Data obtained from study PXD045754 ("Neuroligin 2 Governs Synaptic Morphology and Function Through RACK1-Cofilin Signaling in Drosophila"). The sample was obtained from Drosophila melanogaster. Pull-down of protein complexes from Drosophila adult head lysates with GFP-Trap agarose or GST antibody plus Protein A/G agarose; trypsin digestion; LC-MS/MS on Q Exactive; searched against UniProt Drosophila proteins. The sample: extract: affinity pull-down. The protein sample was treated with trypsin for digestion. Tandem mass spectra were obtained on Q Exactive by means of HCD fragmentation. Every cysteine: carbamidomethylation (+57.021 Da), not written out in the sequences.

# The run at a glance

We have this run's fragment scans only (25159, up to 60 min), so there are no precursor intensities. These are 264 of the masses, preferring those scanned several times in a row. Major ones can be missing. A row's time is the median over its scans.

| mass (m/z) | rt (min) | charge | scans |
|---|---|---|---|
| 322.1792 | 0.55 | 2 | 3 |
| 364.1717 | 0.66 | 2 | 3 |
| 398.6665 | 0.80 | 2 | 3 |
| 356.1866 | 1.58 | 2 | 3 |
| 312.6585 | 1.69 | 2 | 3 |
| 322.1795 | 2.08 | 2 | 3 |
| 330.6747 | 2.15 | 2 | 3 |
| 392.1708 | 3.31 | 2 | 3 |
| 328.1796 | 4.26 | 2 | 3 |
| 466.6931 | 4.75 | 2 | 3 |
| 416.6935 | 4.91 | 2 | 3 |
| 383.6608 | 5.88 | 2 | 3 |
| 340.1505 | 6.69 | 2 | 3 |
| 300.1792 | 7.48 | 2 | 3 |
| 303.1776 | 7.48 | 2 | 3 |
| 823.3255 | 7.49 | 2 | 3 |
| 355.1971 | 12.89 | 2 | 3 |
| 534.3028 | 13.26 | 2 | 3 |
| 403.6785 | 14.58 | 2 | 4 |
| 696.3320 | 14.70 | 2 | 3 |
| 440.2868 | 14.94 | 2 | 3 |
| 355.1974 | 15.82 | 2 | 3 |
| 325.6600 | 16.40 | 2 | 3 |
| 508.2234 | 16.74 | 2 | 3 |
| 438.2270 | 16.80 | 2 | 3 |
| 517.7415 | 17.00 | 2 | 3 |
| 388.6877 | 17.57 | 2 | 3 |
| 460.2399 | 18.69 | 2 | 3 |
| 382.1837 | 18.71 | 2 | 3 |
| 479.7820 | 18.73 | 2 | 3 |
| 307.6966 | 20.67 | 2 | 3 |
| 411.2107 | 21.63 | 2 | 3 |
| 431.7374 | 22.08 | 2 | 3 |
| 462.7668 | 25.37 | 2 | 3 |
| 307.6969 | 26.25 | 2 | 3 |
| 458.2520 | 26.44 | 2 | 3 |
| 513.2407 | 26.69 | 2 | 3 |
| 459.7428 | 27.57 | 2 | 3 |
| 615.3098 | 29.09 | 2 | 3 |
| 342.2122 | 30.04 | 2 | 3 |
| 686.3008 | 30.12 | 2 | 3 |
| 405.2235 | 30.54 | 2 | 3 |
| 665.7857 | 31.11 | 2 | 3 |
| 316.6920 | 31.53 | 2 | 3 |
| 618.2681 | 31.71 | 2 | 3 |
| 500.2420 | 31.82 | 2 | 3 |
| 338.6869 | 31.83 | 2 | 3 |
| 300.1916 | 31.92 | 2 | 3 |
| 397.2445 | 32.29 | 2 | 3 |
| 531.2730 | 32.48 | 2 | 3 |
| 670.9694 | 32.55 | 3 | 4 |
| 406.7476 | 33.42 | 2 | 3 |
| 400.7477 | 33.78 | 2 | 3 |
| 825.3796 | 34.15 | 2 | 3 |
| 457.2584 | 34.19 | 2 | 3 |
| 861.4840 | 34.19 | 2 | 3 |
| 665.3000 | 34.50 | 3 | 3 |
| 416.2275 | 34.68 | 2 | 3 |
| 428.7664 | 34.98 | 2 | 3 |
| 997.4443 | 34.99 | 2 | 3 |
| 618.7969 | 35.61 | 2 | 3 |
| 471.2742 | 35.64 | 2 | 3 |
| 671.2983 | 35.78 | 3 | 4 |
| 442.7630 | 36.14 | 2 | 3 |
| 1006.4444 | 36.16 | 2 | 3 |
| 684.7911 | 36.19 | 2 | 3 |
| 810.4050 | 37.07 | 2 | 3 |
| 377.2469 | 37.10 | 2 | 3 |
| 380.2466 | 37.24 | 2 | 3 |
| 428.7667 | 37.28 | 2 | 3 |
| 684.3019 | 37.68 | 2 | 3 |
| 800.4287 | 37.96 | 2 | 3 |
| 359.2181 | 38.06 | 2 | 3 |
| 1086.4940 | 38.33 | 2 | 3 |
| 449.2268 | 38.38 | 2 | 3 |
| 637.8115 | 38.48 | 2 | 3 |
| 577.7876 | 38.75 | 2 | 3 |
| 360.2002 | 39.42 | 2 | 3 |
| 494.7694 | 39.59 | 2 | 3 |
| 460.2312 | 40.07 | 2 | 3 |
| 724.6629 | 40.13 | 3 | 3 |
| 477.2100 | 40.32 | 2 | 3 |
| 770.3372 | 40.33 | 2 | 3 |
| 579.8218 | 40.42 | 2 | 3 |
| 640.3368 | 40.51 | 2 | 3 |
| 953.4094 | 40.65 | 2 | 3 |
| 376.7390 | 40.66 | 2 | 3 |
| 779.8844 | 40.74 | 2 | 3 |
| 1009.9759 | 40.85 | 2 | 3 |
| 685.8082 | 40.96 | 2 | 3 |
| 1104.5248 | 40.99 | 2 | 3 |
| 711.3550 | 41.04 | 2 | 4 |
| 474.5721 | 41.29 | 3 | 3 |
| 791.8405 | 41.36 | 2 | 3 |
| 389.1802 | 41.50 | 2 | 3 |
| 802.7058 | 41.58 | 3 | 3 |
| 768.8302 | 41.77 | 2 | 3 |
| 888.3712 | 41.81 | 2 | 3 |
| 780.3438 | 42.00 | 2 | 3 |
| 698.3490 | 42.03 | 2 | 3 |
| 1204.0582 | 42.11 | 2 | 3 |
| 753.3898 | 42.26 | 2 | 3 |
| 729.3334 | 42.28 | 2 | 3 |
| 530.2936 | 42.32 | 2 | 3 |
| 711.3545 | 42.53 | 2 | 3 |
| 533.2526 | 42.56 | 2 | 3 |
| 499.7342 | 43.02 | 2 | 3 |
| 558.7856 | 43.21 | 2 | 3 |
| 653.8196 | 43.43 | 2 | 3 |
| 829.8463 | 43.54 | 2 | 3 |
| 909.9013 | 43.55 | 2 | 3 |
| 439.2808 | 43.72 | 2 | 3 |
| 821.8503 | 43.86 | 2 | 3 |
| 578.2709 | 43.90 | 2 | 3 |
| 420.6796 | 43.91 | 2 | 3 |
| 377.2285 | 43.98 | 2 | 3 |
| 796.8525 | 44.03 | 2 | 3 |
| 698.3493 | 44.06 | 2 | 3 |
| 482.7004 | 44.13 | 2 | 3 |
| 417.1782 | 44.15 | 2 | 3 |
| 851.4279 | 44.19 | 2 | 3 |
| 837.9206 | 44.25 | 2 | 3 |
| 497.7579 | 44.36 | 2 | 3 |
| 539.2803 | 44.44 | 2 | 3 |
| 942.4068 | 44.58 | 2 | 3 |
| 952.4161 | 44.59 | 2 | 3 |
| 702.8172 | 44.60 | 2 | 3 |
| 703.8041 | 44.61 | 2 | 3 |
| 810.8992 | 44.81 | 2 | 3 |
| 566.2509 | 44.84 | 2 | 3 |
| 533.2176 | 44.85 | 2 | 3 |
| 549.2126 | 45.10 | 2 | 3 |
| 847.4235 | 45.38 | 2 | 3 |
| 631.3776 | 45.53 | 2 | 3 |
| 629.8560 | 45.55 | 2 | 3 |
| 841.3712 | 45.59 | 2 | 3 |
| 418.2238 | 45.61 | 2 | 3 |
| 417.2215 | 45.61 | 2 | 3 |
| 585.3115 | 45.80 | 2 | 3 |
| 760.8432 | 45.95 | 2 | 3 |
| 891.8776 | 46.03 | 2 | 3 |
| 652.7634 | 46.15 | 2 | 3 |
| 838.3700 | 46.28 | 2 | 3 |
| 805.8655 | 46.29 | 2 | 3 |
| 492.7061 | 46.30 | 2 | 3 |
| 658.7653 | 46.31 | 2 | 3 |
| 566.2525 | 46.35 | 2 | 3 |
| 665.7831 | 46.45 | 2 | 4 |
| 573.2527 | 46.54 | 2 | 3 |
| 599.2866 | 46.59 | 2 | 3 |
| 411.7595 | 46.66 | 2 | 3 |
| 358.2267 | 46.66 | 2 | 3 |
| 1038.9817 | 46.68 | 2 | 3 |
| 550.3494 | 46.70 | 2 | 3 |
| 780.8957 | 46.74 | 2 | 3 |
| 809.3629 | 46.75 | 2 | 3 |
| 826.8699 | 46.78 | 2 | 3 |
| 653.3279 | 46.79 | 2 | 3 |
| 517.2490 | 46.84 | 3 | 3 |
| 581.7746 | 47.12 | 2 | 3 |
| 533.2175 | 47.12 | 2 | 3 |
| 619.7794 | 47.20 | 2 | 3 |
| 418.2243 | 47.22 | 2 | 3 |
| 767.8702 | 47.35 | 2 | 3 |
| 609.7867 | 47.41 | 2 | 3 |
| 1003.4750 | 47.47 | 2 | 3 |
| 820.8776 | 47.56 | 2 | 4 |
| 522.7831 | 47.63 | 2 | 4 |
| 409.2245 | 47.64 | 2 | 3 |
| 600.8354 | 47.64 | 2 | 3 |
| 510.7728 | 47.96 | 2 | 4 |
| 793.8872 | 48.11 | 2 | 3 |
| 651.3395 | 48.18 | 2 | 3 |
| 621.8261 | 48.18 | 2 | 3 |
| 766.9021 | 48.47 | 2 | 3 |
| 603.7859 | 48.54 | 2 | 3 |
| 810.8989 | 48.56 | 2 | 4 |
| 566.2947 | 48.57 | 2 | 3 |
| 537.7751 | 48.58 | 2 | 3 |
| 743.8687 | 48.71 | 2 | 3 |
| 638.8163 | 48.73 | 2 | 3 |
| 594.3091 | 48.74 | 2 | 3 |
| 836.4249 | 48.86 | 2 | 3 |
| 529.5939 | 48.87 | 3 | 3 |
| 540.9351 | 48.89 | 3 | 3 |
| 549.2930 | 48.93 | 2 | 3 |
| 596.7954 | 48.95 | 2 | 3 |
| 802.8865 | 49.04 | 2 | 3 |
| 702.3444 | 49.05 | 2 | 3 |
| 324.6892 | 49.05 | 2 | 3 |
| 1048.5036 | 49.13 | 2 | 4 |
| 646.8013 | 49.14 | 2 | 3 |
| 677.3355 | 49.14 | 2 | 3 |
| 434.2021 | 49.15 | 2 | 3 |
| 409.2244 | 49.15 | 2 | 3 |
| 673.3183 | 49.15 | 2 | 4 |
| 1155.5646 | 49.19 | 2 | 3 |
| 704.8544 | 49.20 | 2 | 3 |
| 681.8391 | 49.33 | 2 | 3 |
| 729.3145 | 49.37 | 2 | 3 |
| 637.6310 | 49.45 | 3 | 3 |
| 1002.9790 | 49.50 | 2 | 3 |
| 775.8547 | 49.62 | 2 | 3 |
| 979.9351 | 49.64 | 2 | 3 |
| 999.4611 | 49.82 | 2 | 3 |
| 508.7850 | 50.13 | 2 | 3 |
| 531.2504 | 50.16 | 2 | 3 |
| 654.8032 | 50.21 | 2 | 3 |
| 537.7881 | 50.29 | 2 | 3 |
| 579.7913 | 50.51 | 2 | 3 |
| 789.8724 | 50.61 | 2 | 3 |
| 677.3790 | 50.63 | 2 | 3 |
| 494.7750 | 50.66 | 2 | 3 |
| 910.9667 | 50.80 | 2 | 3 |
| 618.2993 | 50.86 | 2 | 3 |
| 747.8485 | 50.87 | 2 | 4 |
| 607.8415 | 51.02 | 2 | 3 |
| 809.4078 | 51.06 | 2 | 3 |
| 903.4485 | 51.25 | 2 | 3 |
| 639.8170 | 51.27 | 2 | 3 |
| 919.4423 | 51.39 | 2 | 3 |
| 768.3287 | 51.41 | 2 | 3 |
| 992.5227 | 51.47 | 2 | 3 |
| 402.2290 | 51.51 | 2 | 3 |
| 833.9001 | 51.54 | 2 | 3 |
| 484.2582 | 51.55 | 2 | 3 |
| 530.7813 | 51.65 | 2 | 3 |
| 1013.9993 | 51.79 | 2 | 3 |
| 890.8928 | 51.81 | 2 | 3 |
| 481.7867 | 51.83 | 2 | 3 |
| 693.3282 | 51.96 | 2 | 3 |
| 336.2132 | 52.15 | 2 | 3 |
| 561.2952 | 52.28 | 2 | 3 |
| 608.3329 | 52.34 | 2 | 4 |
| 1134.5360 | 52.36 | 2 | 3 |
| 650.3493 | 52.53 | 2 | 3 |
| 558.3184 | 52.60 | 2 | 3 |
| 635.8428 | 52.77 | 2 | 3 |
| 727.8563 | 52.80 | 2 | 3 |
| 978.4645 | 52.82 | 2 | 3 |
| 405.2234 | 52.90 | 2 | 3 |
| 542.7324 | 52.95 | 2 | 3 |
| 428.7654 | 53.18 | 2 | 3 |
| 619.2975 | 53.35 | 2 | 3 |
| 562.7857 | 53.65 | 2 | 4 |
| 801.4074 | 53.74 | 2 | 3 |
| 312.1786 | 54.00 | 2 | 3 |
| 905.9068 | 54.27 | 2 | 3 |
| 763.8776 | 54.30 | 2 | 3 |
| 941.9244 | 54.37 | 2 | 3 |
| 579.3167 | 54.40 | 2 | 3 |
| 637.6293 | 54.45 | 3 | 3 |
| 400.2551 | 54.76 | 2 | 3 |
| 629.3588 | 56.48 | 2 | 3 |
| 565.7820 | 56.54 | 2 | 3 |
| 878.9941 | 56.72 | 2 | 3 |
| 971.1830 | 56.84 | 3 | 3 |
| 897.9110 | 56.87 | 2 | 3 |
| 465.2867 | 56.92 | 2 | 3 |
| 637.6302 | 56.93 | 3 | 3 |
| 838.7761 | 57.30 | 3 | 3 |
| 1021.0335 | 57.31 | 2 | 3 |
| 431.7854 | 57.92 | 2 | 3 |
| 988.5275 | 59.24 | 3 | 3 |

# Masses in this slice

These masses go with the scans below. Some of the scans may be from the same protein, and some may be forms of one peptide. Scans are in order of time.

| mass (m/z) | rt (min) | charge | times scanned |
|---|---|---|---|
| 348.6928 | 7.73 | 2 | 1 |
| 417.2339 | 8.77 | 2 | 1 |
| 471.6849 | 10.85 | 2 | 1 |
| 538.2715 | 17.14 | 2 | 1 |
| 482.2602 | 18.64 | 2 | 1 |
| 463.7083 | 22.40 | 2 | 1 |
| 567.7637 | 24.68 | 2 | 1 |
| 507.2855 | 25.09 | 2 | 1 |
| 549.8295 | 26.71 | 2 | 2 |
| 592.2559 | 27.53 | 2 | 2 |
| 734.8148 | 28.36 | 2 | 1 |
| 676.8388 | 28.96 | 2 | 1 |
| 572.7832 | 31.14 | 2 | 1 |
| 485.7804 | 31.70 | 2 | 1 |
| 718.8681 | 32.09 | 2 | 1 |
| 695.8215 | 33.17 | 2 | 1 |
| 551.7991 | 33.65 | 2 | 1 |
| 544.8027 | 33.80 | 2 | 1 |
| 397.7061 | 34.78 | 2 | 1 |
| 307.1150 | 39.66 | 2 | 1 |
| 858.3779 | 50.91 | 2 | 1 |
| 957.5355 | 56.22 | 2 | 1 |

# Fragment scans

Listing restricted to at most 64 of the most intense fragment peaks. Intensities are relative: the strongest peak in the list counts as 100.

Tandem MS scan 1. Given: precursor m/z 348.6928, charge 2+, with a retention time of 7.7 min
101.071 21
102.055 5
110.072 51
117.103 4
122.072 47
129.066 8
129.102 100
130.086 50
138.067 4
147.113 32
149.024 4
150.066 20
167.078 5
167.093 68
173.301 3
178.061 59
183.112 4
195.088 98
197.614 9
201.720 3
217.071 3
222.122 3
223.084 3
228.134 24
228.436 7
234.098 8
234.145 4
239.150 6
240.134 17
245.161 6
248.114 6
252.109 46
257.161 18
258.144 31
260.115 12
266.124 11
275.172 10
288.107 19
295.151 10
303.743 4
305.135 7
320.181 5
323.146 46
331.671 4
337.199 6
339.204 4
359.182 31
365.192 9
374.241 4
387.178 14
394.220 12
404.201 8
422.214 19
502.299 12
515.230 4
Proposed peptide: GHGAVQK (prob. 99%)
Annotated peaks: 101.07 -> immonium Q, 110.07 -> immonium H, 129.07 -> GA internal, 129.10 -> y1-H2O, 130.09 -> y1-NH3, 147.11 -> y1, 167.09 -> a2, 195.09 -> b2, 228.13 -> VQ internal, 234.10 -> b3-H2O, 252.11 -> b3, 257.16 -> y2-H2O, 258.14 -> y2-NH3, 266.12 -> HGA internal, 275.17 -> y2, 295.15 -> a4, 305.14 -> b4-H2O, 320.18 -> y6^2, 323.15 -> b4, 365.19 -> HGAV internal, 374.24 -> y3, 394.22 -> a5, 404.20 -> b5-H2O, 422.21 -> b5, 502.30 -> y5

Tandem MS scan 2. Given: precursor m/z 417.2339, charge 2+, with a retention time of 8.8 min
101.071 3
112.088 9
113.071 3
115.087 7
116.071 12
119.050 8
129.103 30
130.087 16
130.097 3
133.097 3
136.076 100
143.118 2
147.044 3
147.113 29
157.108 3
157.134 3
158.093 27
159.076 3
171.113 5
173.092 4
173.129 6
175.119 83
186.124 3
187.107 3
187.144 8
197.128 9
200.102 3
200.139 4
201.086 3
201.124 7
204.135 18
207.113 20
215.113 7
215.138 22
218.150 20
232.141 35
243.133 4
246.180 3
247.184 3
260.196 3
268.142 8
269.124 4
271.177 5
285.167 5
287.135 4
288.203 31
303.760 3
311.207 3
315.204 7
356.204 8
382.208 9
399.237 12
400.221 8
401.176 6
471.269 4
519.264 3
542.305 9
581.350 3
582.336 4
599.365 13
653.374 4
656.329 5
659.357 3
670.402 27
Proposed peptide: YAQRPAK (prob. 99%)
Annotated peaks: 101.07 -> immonium Q, 112.09 -> immonium R-NH3, 129.10 -> y1-H2O, 130.09 -> y1-NH3, 136.08 -> immonium Y, 147.11 -> y1, 200.14 -> y2-H2O, 201.12 -> y2-NH3, 207.11 -> a2, 218.15 -> y2, 315.20 -> y3, 356.20 -> AQR internal, 519.26 -> b4, 582.34 -> y5-NH3, 599.37 -> y5, 653.37 -> y6-NH3, 670.40 -> y6

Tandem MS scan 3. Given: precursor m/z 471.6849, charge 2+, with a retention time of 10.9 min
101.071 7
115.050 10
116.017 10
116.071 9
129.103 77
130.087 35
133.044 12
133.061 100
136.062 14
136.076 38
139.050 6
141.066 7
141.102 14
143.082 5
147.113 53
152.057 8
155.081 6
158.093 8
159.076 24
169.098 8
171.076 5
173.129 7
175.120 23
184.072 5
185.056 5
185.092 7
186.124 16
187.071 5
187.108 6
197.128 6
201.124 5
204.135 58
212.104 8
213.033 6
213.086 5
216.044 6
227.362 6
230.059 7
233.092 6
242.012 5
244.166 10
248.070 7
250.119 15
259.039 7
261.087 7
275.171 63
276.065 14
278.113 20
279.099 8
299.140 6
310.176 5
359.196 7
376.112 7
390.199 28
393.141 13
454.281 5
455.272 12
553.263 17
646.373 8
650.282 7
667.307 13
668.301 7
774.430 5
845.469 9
Proposed peptide: DCNYDAGK (prob. 99%)
Annotated peaks: 129.10 -> y1-H2O, 130.09 -> y1-NH3, 133.04 -> immonium C(cam), 136.08 -> immonium Y, 147.11 -> y1, 186.12 -> y2-H2O, 187.11 -> y2-NH3, 204.14 -> y2, 248.07 -> a2, 275.17 -> y3, 276.07 -> b2, 390.20 -> y4, 393.14 -> NYD internal, 553.26 -> y5, 650.28 -> y6-NH3, 667.31 -> y6

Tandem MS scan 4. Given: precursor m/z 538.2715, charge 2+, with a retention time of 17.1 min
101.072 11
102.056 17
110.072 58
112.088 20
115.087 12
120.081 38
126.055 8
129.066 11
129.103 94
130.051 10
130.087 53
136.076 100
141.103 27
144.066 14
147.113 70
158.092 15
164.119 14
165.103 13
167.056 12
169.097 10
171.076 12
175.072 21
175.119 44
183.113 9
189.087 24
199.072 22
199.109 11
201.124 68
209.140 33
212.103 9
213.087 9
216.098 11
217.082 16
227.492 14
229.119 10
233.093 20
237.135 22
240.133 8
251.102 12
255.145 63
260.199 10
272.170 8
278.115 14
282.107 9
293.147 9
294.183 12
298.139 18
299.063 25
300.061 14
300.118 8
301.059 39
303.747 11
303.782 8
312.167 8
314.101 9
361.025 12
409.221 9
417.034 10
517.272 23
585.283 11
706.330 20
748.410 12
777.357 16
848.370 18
Proposed peptide: unidentified

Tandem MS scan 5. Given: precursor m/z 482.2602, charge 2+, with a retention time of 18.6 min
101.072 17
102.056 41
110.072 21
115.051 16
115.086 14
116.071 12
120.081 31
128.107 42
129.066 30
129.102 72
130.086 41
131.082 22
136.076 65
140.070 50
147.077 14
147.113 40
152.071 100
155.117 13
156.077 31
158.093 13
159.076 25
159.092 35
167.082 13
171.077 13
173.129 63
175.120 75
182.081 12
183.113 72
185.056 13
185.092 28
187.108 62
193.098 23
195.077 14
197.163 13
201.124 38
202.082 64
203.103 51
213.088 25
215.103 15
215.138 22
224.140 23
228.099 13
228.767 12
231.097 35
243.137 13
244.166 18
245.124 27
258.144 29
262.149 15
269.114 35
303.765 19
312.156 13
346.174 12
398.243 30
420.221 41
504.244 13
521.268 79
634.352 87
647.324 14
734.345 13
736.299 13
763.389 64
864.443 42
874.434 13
Proposed peptide: VTELTGTSR (prob. 99%)
Annotated peaks: 102.06 -> immonium E, 158.09 -> y1-NH3, 173.13 -> a2, 175.12 -> y1, 183.11 -> b2-H2O, 201.12 -> b2, 245.12 -> y2-NH3, 262.15 -> y2, 312.16 -> b3-H2O, 346.17 -> y3-NH3, 420.22 -> y4, 504.24 -> y5-NH3, 521.27 -> y5, 634.35 -> y6, 763.39 -> y7, 864.44 -> y8

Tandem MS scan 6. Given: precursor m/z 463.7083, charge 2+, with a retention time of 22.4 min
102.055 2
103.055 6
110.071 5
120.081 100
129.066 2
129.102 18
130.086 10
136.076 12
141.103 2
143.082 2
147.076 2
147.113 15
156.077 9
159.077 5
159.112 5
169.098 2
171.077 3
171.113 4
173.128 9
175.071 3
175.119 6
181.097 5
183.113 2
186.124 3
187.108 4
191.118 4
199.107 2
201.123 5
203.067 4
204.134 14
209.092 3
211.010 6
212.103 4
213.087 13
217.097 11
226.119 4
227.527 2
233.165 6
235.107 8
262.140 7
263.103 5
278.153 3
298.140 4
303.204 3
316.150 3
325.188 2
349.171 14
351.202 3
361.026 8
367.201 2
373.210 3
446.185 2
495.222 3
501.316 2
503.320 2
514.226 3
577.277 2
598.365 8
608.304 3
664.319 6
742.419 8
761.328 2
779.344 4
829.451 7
Proposed peptide: FDSIDSDK (prob. 99%)
Annotated peaks: 120.08 -> immonium F, 129.10 -> y1-H2O, 130.09 -> y1-NH3, 147.11 -> y1, 173.13 -> SI-CO internal, 175.07 -> DS-CO internal, 183.11 -> SI-H2O internal, 201.12 -> SI internal, 203.07 -> DS internal, 235.11 -> a2, 262.14 -> y2, 263.10 -> b2, 298.14 -> DSI-H2O internal, 316.15 -> DSI internal, 349.17 -> y3, 446.19 -> y4-H2O, 577.28 -> y5, 664.32 -> y6, 761.33 -> y7-H2O, 779.34 -> y7

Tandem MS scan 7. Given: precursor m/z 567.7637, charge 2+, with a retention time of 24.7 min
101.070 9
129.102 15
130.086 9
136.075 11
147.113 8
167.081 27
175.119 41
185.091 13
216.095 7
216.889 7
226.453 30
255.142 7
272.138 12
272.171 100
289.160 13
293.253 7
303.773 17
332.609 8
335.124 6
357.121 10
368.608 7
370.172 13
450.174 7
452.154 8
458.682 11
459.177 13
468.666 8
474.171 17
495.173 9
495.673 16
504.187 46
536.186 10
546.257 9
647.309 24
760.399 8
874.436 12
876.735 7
Proposed peptide: EMNLTQENR (prob. 95%)
Annotated peaks: 101.07 -> immonium Q, 175.12 -> y1, 272.14 -> y2-NH3, 289.16 -> y2, 357.12 -> b3-H2O, 546.26 -> y4, 647.31 -> y5, 760.40 -> y6, 874.44 -> y7

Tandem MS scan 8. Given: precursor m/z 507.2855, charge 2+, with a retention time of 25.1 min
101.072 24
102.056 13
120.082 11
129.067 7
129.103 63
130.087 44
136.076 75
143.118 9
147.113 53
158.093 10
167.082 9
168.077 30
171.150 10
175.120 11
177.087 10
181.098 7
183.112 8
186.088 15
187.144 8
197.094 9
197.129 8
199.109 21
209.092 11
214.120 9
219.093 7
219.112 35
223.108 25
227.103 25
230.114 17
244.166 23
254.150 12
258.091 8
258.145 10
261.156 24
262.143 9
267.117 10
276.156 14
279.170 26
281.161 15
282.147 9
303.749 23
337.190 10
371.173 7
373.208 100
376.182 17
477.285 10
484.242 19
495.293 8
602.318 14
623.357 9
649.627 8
Proposed peptide: QGIITQPEK (prob. 98%)
Annotated peaks: 101.07 -> a1, 102.06 -> immonium E, 129.10 -> y1-H2O, 130.09 -> y1-NH3, 147.11 -> y1, 158.09 -> a2, 168.08 -> b2-H2O, 186.09 -> b2, 258.15 -> y2-H2O, 276.16 -> y2, 281.16 -> b3-H2O, 282.15 -> b3-NH3, 373.21 -> y3, 484.24 -> y4-NH3, 495.29 -> b5-H2O, 602.32 -> y5, 623.36 -> b6-H2O

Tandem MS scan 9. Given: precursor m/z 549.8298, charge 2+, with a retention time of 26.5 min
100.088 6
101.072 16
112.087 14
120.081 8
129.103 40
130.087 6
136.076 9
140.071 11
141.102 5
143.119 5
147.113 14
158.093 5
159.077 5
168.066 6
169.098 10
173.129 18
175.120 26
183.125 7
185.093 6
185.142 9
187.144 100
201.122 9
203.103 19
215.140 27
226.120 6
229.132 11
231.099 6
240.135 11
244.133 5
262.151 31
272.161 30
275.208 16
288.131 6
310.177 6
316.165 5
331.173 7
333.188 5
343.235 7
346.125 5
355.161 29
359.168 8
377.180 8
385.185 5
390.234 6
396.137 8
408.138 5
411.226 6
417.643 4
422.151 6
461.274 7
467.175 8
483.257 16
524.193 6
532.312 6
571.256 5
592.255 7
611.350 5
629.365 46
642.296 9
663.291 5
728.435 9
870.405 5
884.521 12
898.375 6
Proposed peptide: TLGVVPAADKK (prob. 99%)
Annotated peaks: 129.10 -> y1-H2O, 130.09 -> y1-NH3, 147.11 -> y1, 187.14 -> a2, 215.14 -> b2, 240.14 -> PAA internal, 272.16 -> b3, 275.21 -> y2, 355.16 -> PAAD internal, 390.23 -> y3, 461.27 -> y4, 483.26 -> PAADK internal, 532.31 -> y5, 611.35 -> y6-H2O, 629.37 -> y6, 728.44 -> y7, 884.52 -> y9

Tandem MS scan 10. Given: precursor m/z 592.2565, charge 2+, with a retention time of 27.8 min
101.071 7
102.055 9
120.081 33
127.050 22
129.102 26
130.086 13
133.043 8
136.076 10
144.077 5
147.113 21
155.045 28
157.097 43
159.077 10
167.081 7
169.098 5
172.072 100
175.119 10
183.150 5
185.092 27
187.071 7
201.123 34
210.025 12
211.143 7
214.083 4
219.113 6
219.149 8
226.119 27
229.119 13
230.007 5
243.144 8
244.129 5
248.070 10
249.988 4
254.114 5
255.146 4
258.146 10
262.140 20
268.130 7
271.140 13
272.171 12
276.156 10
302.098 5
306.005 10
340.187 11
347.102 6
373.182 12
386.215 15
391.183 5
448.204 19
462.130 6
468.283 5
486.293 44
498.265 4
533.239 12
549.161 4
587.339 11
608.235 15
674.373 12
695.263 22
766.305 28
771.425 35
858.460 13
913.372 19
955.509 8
Proposed peptide: GNVFASCGEDK (prob. 99%)
Annotated peaks: 102.06 -> immonium E, 120.08 -> immonium F, 129.10 -> y1-H2O, 130.09 -> y1-NH3, 133.04 -> immonium C(cam), 144.08 -> a2, 147.11 -> y1, 155.05 -> b2-NH3, 172.07 -> b2, 243.14 -> a3, 244.13 -> y2-H2O, 254.11 -> b3-NH3, 262.14 -> y2, 271.14 -> b3, 302.10 -> GED internal, 347.10 -> CGE internal, 391.18 -> y3, 448.20 -> y4, 462.13 -> CGED internal, 608.24 -> y5, 695.26 -> y6, 766.31 -> y7, 913.37 -> y8

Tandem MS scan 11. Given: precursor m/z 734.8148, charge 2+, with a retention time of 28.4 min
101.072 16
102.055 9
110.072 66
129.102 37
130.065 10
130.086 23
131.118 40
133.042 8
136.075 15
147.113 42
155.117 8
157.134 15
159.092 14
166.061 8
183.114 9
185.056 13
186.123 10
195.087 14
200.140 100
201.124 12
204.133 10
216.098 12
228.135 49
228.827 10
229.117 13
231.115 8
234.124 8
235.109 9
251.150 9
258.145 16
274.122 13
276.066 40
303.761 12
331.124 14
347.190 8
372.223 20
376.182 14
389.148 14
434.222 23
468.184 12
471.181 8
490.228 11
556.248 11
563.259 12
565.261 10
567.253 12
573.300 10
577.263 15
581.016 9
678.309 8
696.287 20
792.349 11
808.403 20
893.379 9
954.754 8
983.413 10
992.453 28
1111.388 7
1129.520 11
Proposed peptide: ICDWTNTSNNDK via the M+1 peak (prob. 99%)
Annotated peaks: 129.10 -> y1-H2O, 130.09 -> y1-NH3, 133.04 -> immonium C(cam), 147.11 -> y1, 159.09 -> immonium W, 274.12 -> b2, 376.18 -> y3, 389.15 -> b3, 490.23 -> y4, 577.26 -> y5, 678.31 -> y6, 792.35 -> y7, 893.38 -> y8

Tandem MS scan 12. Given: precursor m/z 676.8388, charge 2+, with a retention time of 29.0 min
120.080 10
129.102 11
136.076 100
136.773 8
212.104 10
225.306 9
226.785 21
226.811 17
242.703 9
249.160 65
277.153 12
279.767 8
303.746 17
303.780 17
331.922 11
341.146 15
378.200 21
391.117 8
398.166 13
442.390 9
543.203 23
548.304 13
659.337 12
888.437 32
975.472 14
Proposed peptide: LYTSPNEGLSGSK (prob. 90%)
Annotated peaks: 129.10 -> y1-H2O, 136.08 -> immonium Y, 249.16 -> a2, 277.15 -> b2, 341.15 -> PNE internal, 378.20 -> b3, 398.17 -> PNEG internal, 548.30 -> y6, 659.34 -> y7-H2O, 888.44 -> y9, 975.47 -> b9

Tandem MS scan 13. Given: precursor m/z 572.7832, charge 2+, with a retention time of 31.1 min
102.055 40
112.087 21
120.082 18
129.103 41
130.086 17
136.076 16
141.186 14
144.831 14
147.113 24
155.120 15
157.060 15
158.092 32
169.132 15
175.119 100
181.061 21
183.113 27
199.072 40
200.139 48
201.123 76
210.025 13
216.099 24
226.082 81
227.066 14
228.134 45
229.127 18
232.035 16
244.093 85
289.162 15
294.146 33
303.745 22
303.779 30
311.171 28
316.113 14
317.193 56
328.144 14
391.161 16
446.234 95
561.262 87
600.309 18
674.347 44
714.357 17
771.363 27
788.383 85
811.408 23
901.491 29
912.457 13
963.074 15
Proposed peptide: ENINIDEAAR (prob. 99%)
Annotated peaks: 102.06 -> a1, 112.09 -> immonium R-NH3, 158.09 -> y1-NH3, 175.12 -> y1, 200.14 -> NI-CO internal, 216.10 -> a2, 226.08 -> b2-H2O, 227.07 -> b2-NH3, 228.13 -> NI internal, 229.13 -> y2-NH3, 244.09 -> b2, 316.11 -> DEA internal, 317.19 -> y3, 446.23 -> y4, 561.26 -> y5, 674.35 -> y6, 771.36 -> y7-NH3, 788.38 -> y7

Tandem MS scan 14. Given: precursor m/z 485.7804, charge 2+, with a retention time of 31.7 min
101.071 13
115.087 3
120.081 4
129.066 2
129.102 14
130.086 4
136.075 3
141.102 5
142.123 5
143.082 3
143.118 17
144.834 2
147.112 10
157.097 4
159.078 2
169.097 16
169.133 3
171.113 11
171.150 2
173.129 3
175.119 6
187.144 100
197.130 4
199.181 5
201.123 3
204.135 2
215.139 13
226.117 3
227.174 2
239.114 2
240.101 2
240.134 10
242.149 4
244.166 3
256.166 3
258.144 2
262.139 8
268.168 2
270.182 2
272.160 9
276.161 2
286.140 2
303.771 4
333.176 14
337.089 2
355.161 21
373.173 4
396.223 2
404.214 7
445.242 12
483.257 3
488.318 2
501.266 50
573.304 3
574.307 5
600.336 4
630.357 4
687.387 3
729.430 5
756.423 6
Against scan 9, this peptide measures about 128.10 Da lighter. Shared peaks include scan 9's b2, b3 and y1. Shifted by that mass: scan 9's y3 to 262.14 (y2 here), y4 to 333.18 (y3 here), y5 to 404.21 (y4 here), y6 to 501.27 (y5 here), y7 to 600.34 (y6 here).
Proposed peptide: TLGVVPAADK (prob. 99%)
Annotated peaks: 115.09 -> AA-CO internal, 129.10 -> y1-H2O, 130.09 -> y1-NH3, 141.10 -> PA-CO internal, 143.08 -> AA internal, 143.12 -> LG-CO internal, 147.11 -> y1, 157.10 -> GV internal, 169.10 -> PA internal, 171.11 -> LG internal, 187.14 -> a2, 197.13 -> b2-H2O, 215.14 -> b2, 240.13 -> PAA internal, 244.17 -> a3, 256.17 -> GVV internal, 262.14 -> y2, 268.17 -> VPA internal, 270.18 -> LGV internal, 272.16 -> b3, 333.18 -> y3, 355.16 -> PAAD internal, 404.21 -> y4, 483.26 -> y5-H2O, 501.27 -> y5, 600.34 -> y6, 756.42 -> y8

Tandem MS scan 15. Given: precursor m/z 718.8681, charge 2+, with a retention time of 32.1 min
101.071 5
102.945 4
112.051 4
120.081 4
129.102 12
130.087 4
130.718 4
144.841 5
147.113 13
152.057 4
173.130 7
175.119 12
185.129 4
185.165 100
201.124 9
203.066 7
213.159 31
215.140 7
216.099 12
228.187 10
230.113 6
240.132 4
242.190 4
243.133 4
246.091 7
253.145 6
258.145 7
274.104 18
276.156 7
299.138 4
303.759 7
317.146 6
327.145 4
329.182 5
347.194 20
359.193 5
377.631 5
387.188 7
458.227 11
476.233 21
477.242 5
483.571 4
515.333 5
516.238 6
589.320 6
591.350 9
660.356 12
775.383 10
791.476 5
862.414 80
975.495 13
Proposed peptide: unknown

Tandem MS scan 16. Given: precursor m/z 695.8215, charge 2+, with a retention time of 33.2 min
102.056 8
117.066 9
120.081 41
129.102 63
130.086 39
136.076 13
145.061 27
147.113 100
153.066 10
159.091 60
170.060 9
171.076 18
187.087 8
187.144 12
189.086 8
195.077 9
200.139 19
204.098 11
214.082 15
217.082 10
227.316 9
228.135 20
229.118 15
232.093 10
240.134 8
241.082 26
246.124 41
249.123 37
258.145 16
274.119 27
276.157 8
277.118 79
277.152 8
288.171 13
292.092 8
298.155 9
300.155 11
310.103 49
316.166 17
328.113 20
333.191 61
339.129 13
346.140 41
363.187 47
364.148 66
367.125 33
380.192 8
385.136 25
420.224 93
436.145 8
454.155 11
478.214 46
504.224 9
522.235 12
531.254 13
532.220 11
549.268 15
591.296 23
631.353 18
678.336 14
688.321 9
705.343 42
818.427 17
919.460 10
Proposed peptide: [Gln->pyro-Glu]-QESGSTLNIDSEK (prob. 99%)
Annotated peaks: 102.06 -> immonium E, 129.10 -> y1-H2O, 130.09 -> y1-NH3, 147.11 -> y1, 214.08 -> SGS-H2O internal, 232.09 -> SGS internal, 241.08 -> b2, 258.15 -> y2-H2O, 276.16 -> y2, 310.10 -> b3-H2O, 328.11 -> b3, 363.19 -> y3, 367.13 -> b4-H2O, 385.14 -> b4, 454.16 -> b5-H2O, 478.21 -> y4, 591.30 -> y5, 688.32 -> y6-NH3, 705.34 -> y6, 818.43 -> y7, 919.46 -> y8

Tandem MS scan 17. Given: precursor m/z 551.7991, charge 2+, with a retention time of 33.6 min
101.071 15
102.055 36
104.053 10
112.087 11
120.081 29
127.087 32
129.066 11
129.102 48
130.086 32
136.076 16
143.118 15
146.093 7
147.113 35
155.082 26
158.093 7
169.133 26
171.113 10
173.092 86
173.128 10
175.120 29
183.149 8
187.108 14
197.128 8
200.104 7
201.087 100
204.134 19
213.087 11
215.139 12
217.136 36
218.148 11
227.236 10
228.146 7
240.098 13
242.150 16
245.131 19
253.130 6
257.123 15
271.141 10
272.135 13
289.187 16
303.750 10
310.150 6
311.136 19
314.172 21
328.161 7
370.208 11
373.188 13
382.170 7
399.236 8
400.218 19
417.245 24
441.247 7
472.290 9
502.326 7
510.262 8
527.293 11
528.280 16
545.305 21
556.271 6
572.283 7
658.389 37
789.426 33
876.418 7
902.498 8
Proposed peptide: AEIMLQQAAK (prob. 99%)
Annotated peaks: 101.07 -> immonium Q, 102.06 -> immonium E, 104.05 -> immonium M, 129.10 -> y1-H2O, 130.09 -> y1-NH3, 147.11 -> y1, 173.09 -> a2, 200.10 -> QA internal, 201.09 -> b2, 217.14 -> IM-CO internal, 218.15 -> y2, 242.15 -> LQ internal, 245.13 -> IM internal, 257.12 -> QQ internal, 271.14 -> QAA internal, 289.19 -> y3, 314.17 -> b3, 328.16 -> QQA internal, 370.21 -> LQQ internal, 373.19 -> MLQ internal, 399.24 -> y4-H2O, 400.22 -> y4-NH3, 417.25 -> y4, 441.25 -> LQQA internal, 528.28 -> y5-NH3, 545.31 -> y5, 658.39 -> y6, 789.43 -> y7, 902.50 -> y8

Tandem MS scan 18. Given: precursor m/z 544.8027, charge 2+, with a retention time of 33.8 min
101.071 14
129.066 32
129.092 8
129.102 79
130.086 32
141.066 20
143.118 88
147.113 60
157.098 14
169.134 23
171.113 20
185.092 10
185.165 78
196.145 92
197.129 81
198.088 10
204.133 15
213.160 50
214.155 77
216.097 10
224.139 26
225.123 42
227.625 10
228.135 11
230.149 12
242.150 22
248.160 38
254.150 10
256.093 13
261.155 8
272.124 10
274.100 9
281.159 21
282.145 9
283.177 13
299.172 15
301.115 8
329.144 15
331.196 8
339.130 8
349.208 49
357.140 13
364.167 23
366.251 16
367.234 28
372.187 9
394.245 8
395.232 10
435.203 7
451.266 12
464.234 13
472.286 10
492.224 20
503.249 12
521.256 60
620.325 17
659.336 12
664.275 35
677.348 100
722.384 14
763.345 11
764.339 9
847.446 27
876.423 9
Proposed peptide: QLGIGVGDTTK (prob. 99%)
Annotated peaks: 101.07 -> a1, 129.10 -> y1-H2O, 130.09 -> y1-NH3, 143.12 -> LG-CO internal, 147.11 -> y1, 157.10 -> GV internal, 171.11 -> LG internal, 214.16 -> a2, 224.14 -> b2-H2O, 225.12 -> b2-NH3, 228.14 -> GIG internal, 230.15 -> y2-H2O, 242.15 -> b2, 248.16 -> y2, 272.12 -> VGD internal, 281.16 -> b3-H2O, 282.15 -> b3-NH3, 299.17 -> b3, 329.14 -> GVGD internal, 331.20 -> y3-H2O, 349.21 -> y3, 394.25 -> b4-H2O, 395.23 -> b4-NH3, 451.27 -> b5-H2O, 464.23 -> y4, 503.25 -> y5-H2O, 521.26 -> y5, 620.33 -> y6, 659.34 -> y7-H2O, 677.35 -> y7, 722.38 -> b8-H2O, 847.45 -> y9

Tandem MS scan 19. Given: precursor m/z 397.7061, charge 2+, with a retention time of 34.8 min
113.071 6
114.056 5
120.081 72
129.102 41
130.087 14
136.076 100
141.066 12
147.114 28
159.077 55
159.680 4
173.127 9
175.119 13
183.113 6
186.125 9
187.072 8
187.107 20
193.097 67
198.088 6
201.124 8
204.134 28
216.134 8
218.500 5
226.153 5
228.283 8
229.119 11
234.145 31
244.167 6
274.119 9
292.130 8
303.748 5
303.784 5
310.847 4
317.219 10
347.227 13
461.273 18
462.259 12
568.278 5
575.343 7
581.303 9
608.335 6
Proposed peptide: DAFGSLGK (prob. 98%)
Annotated peaks: 120.08 -> immonium F, 129.10 -> y1-H2O, 130.09 -> y1-NH3, 147.11 -> y1, 159.08 -> a2, 186.13 -> y2-H2O, 187.07 -> b2, 187.11 -> y2-NH3, 204.13 -> y2, 274.12 -> FGS-H2O internal, 292.13 -> FGS internal, 317.22 -> y3, 461.27 -> y5, 608.34 -> y6

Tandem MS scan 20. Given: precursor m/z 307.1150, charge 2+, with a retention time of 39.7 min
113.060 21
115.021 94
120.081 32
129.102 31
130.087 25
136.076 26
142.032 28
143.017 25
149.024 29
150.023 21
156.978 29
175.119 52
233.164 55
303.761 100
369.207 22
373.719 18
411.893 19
Proposed peptide: unidentified

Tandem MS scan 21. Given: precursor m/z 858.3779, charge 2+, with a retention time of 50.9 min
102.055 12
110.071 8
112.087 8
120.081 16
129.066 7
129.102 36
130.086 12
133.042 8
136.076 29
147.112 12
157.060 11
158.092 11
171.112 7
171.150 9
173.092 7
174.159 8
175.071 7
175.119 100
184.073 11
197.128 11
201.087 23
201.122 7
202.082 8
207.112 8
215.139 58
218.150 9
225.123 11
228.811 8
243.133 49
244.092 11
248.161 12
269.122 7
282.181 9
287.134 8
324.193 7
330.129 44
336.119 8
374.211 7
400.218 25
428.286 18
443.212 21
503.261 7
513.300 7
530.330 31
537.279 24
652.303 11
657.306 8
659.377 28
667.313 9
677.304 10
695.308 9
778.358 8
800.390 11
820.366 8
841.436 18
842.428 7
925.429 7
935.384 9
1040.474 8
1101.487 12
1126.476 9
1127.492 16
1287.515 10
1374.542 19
Proposed peptide: ELVSCSN[Deamidated]CLDYQAR (prob. 90%)
Annotated peaks: 102.06 -> a1, 112.09 -> immonium R-NH3, 133.04 -> immonium C(cam), 136.08 -> immonium Y, 158.09 -> y1-NH3, 175.12 -> y1, 215.14 -> a2, 225.12 -> b2-H2O, 243.13 -> b2, 324.19 -> b3-H2O, 374.21 -> y3, 537.28 -> y4, 652.30 -> y5, 925.43 -> y7, 1127.49 -> y9, 1287.52 -> y10, 1374.54 -> y11

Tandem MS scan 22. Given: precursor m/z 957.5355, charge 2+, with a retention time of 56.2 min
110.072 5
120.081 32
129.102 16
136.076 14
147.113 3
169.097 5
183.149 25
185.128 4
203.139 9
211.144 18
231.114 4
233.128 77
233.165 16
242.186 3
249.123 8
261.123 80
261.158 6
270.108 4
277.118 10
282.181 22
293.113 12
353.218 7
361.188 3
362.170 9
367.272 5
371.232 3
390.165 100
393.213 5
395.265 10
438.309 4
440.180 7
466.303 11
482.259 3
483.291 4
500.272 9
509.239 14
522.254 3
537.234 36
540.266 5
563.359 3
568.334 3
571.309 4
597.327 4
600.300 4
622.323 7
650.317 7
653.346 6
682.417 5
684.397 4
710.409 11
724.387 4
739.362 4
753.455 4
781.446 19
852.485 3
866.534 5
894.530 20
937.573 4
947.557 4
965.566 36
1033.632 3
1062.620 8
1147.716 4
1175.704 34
Proposed peptide: KLEEPIALAPIPYEFIA (prob. 99%)
Annotated peaks: 120.08 -> immonium F, 136.08 -> immonium Y, 185.13 -> y2-H2O, 203.14 -> y2, 242.19 -> b2, 282.18 -> PIA internal, 353.22 -> b3-H2O, 371.23 -> b3, 390.17 -> PYE internal, 395.27 -> PIAL internal, 440.18 -> YEF internal, 466.30 -> PIALA internal, 482.26 -> b4-H2O, 483.29 -> b9^2, 500.27 -> b4, 537.23 -> PYEF internal, 563.36 -> PIALAP internal, 597.33 -> b5, 600.30 -> PIPYE internal, 650.32 -> PYEFI internal, 682.42 -> a6, 710.41 -> b6, 739.36 -> y6, 753.46 -> a7, 781.45 -> b7, 866.53 -> a8, 894.53 -> b8, 937.57 -> a9, 947.56 -> b9-H2O, 965.57 -> b9, 1062.62 -> b10, 1147.72 -> a11, 1175.70 -> b11

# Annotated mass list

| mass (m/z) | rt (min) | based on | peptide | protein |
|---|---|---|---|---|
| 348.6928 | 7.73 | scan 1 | GHGAVQK | RpL21 |
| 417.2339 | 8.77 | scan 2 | YAQRPAK | RpL28 |
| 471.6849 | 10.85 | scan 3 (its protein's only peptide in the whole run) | DCNYDAGK | Uba2 (rests on one peptide) |
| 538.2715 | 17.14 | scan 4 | unassigned | - |
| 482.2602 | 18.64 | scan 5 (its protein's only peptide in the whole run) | VTELTGTSR | Ssl1 (rests on one peptide) |
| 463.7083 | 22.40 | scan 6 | FDSIDSDK | PMCA |
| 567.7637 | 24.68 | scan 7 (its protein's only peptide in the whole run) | EMNLTQENR | Rap2l (rests on one peptide) |
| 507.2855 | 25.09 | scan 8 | QGIITQPEK | Rab32 |
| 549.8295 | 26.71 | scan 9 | TLGVVPAADKK | RpL28 |
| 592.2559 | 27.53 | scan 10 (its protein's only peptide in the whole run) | GNVFASCGEDK | Ciao1 (rests on one peptide) |
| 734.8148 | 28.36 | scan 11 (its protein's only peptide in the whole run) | ICDWTNTSNNDK via the M+1 peak | eIF3d1 (rests on one peptide) |
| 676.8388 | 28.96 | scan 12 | LYTSPNEGLSGSK | PMCA |
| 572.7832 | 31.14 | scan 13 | ENINIDEAAR | Rab32 |
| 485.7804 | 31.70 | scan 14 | TLGVVPAADK | RpL28 |
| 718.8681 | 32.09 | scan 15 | unassigned | - |
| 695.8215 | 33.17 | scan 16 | [Gln->pyro-Glu]-QESGSTLNIDSEK | l(2)efl |
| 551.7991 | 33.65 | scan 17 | AEIMLQQAAK | Fim-RD |
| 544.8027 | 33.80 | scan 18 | QLGIGVGDTTK | ND-24 |
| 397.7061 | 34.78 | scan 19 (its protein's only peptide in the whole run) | DAFGSLGK | Sph242 (rests on one peptide) |
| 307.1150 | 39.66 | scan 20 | unassigned | - |
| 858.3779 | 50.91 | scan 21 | ELVSCSN[Deamidated]CLDYQAR | SerRS |
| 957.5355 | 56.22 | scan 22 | KLEEPIALAPIPYEFIA | RpL21 |

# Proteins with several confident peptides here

- Scans 1 and 22: 2 peptides of Large ribosomal subunit protein eL21 (RpL21, Q9V9M7). These scans cover residues 44-50 and 143-159 of its 159 residues.
- Scans 2, 9 and 14: 3 peptides of Large ribosomal subunit protein eL28 (RpL28, Q9VZS5). These scans cover residues 52-62 and 73-79 of its 144 residues.
- Scans 6 and 12: 2 peptides of Calcium-transporting ATPase (PMCA, Q9V4C7). These scans cover residues 46-58 and 1084-1091 of its 1206 residues.
- Scans 8 and 13: 2 peptides of Rab32, isoform B (Rab32, A1Z7S3). These scans cover residues 608-616 and 636-645 of its 686 residues.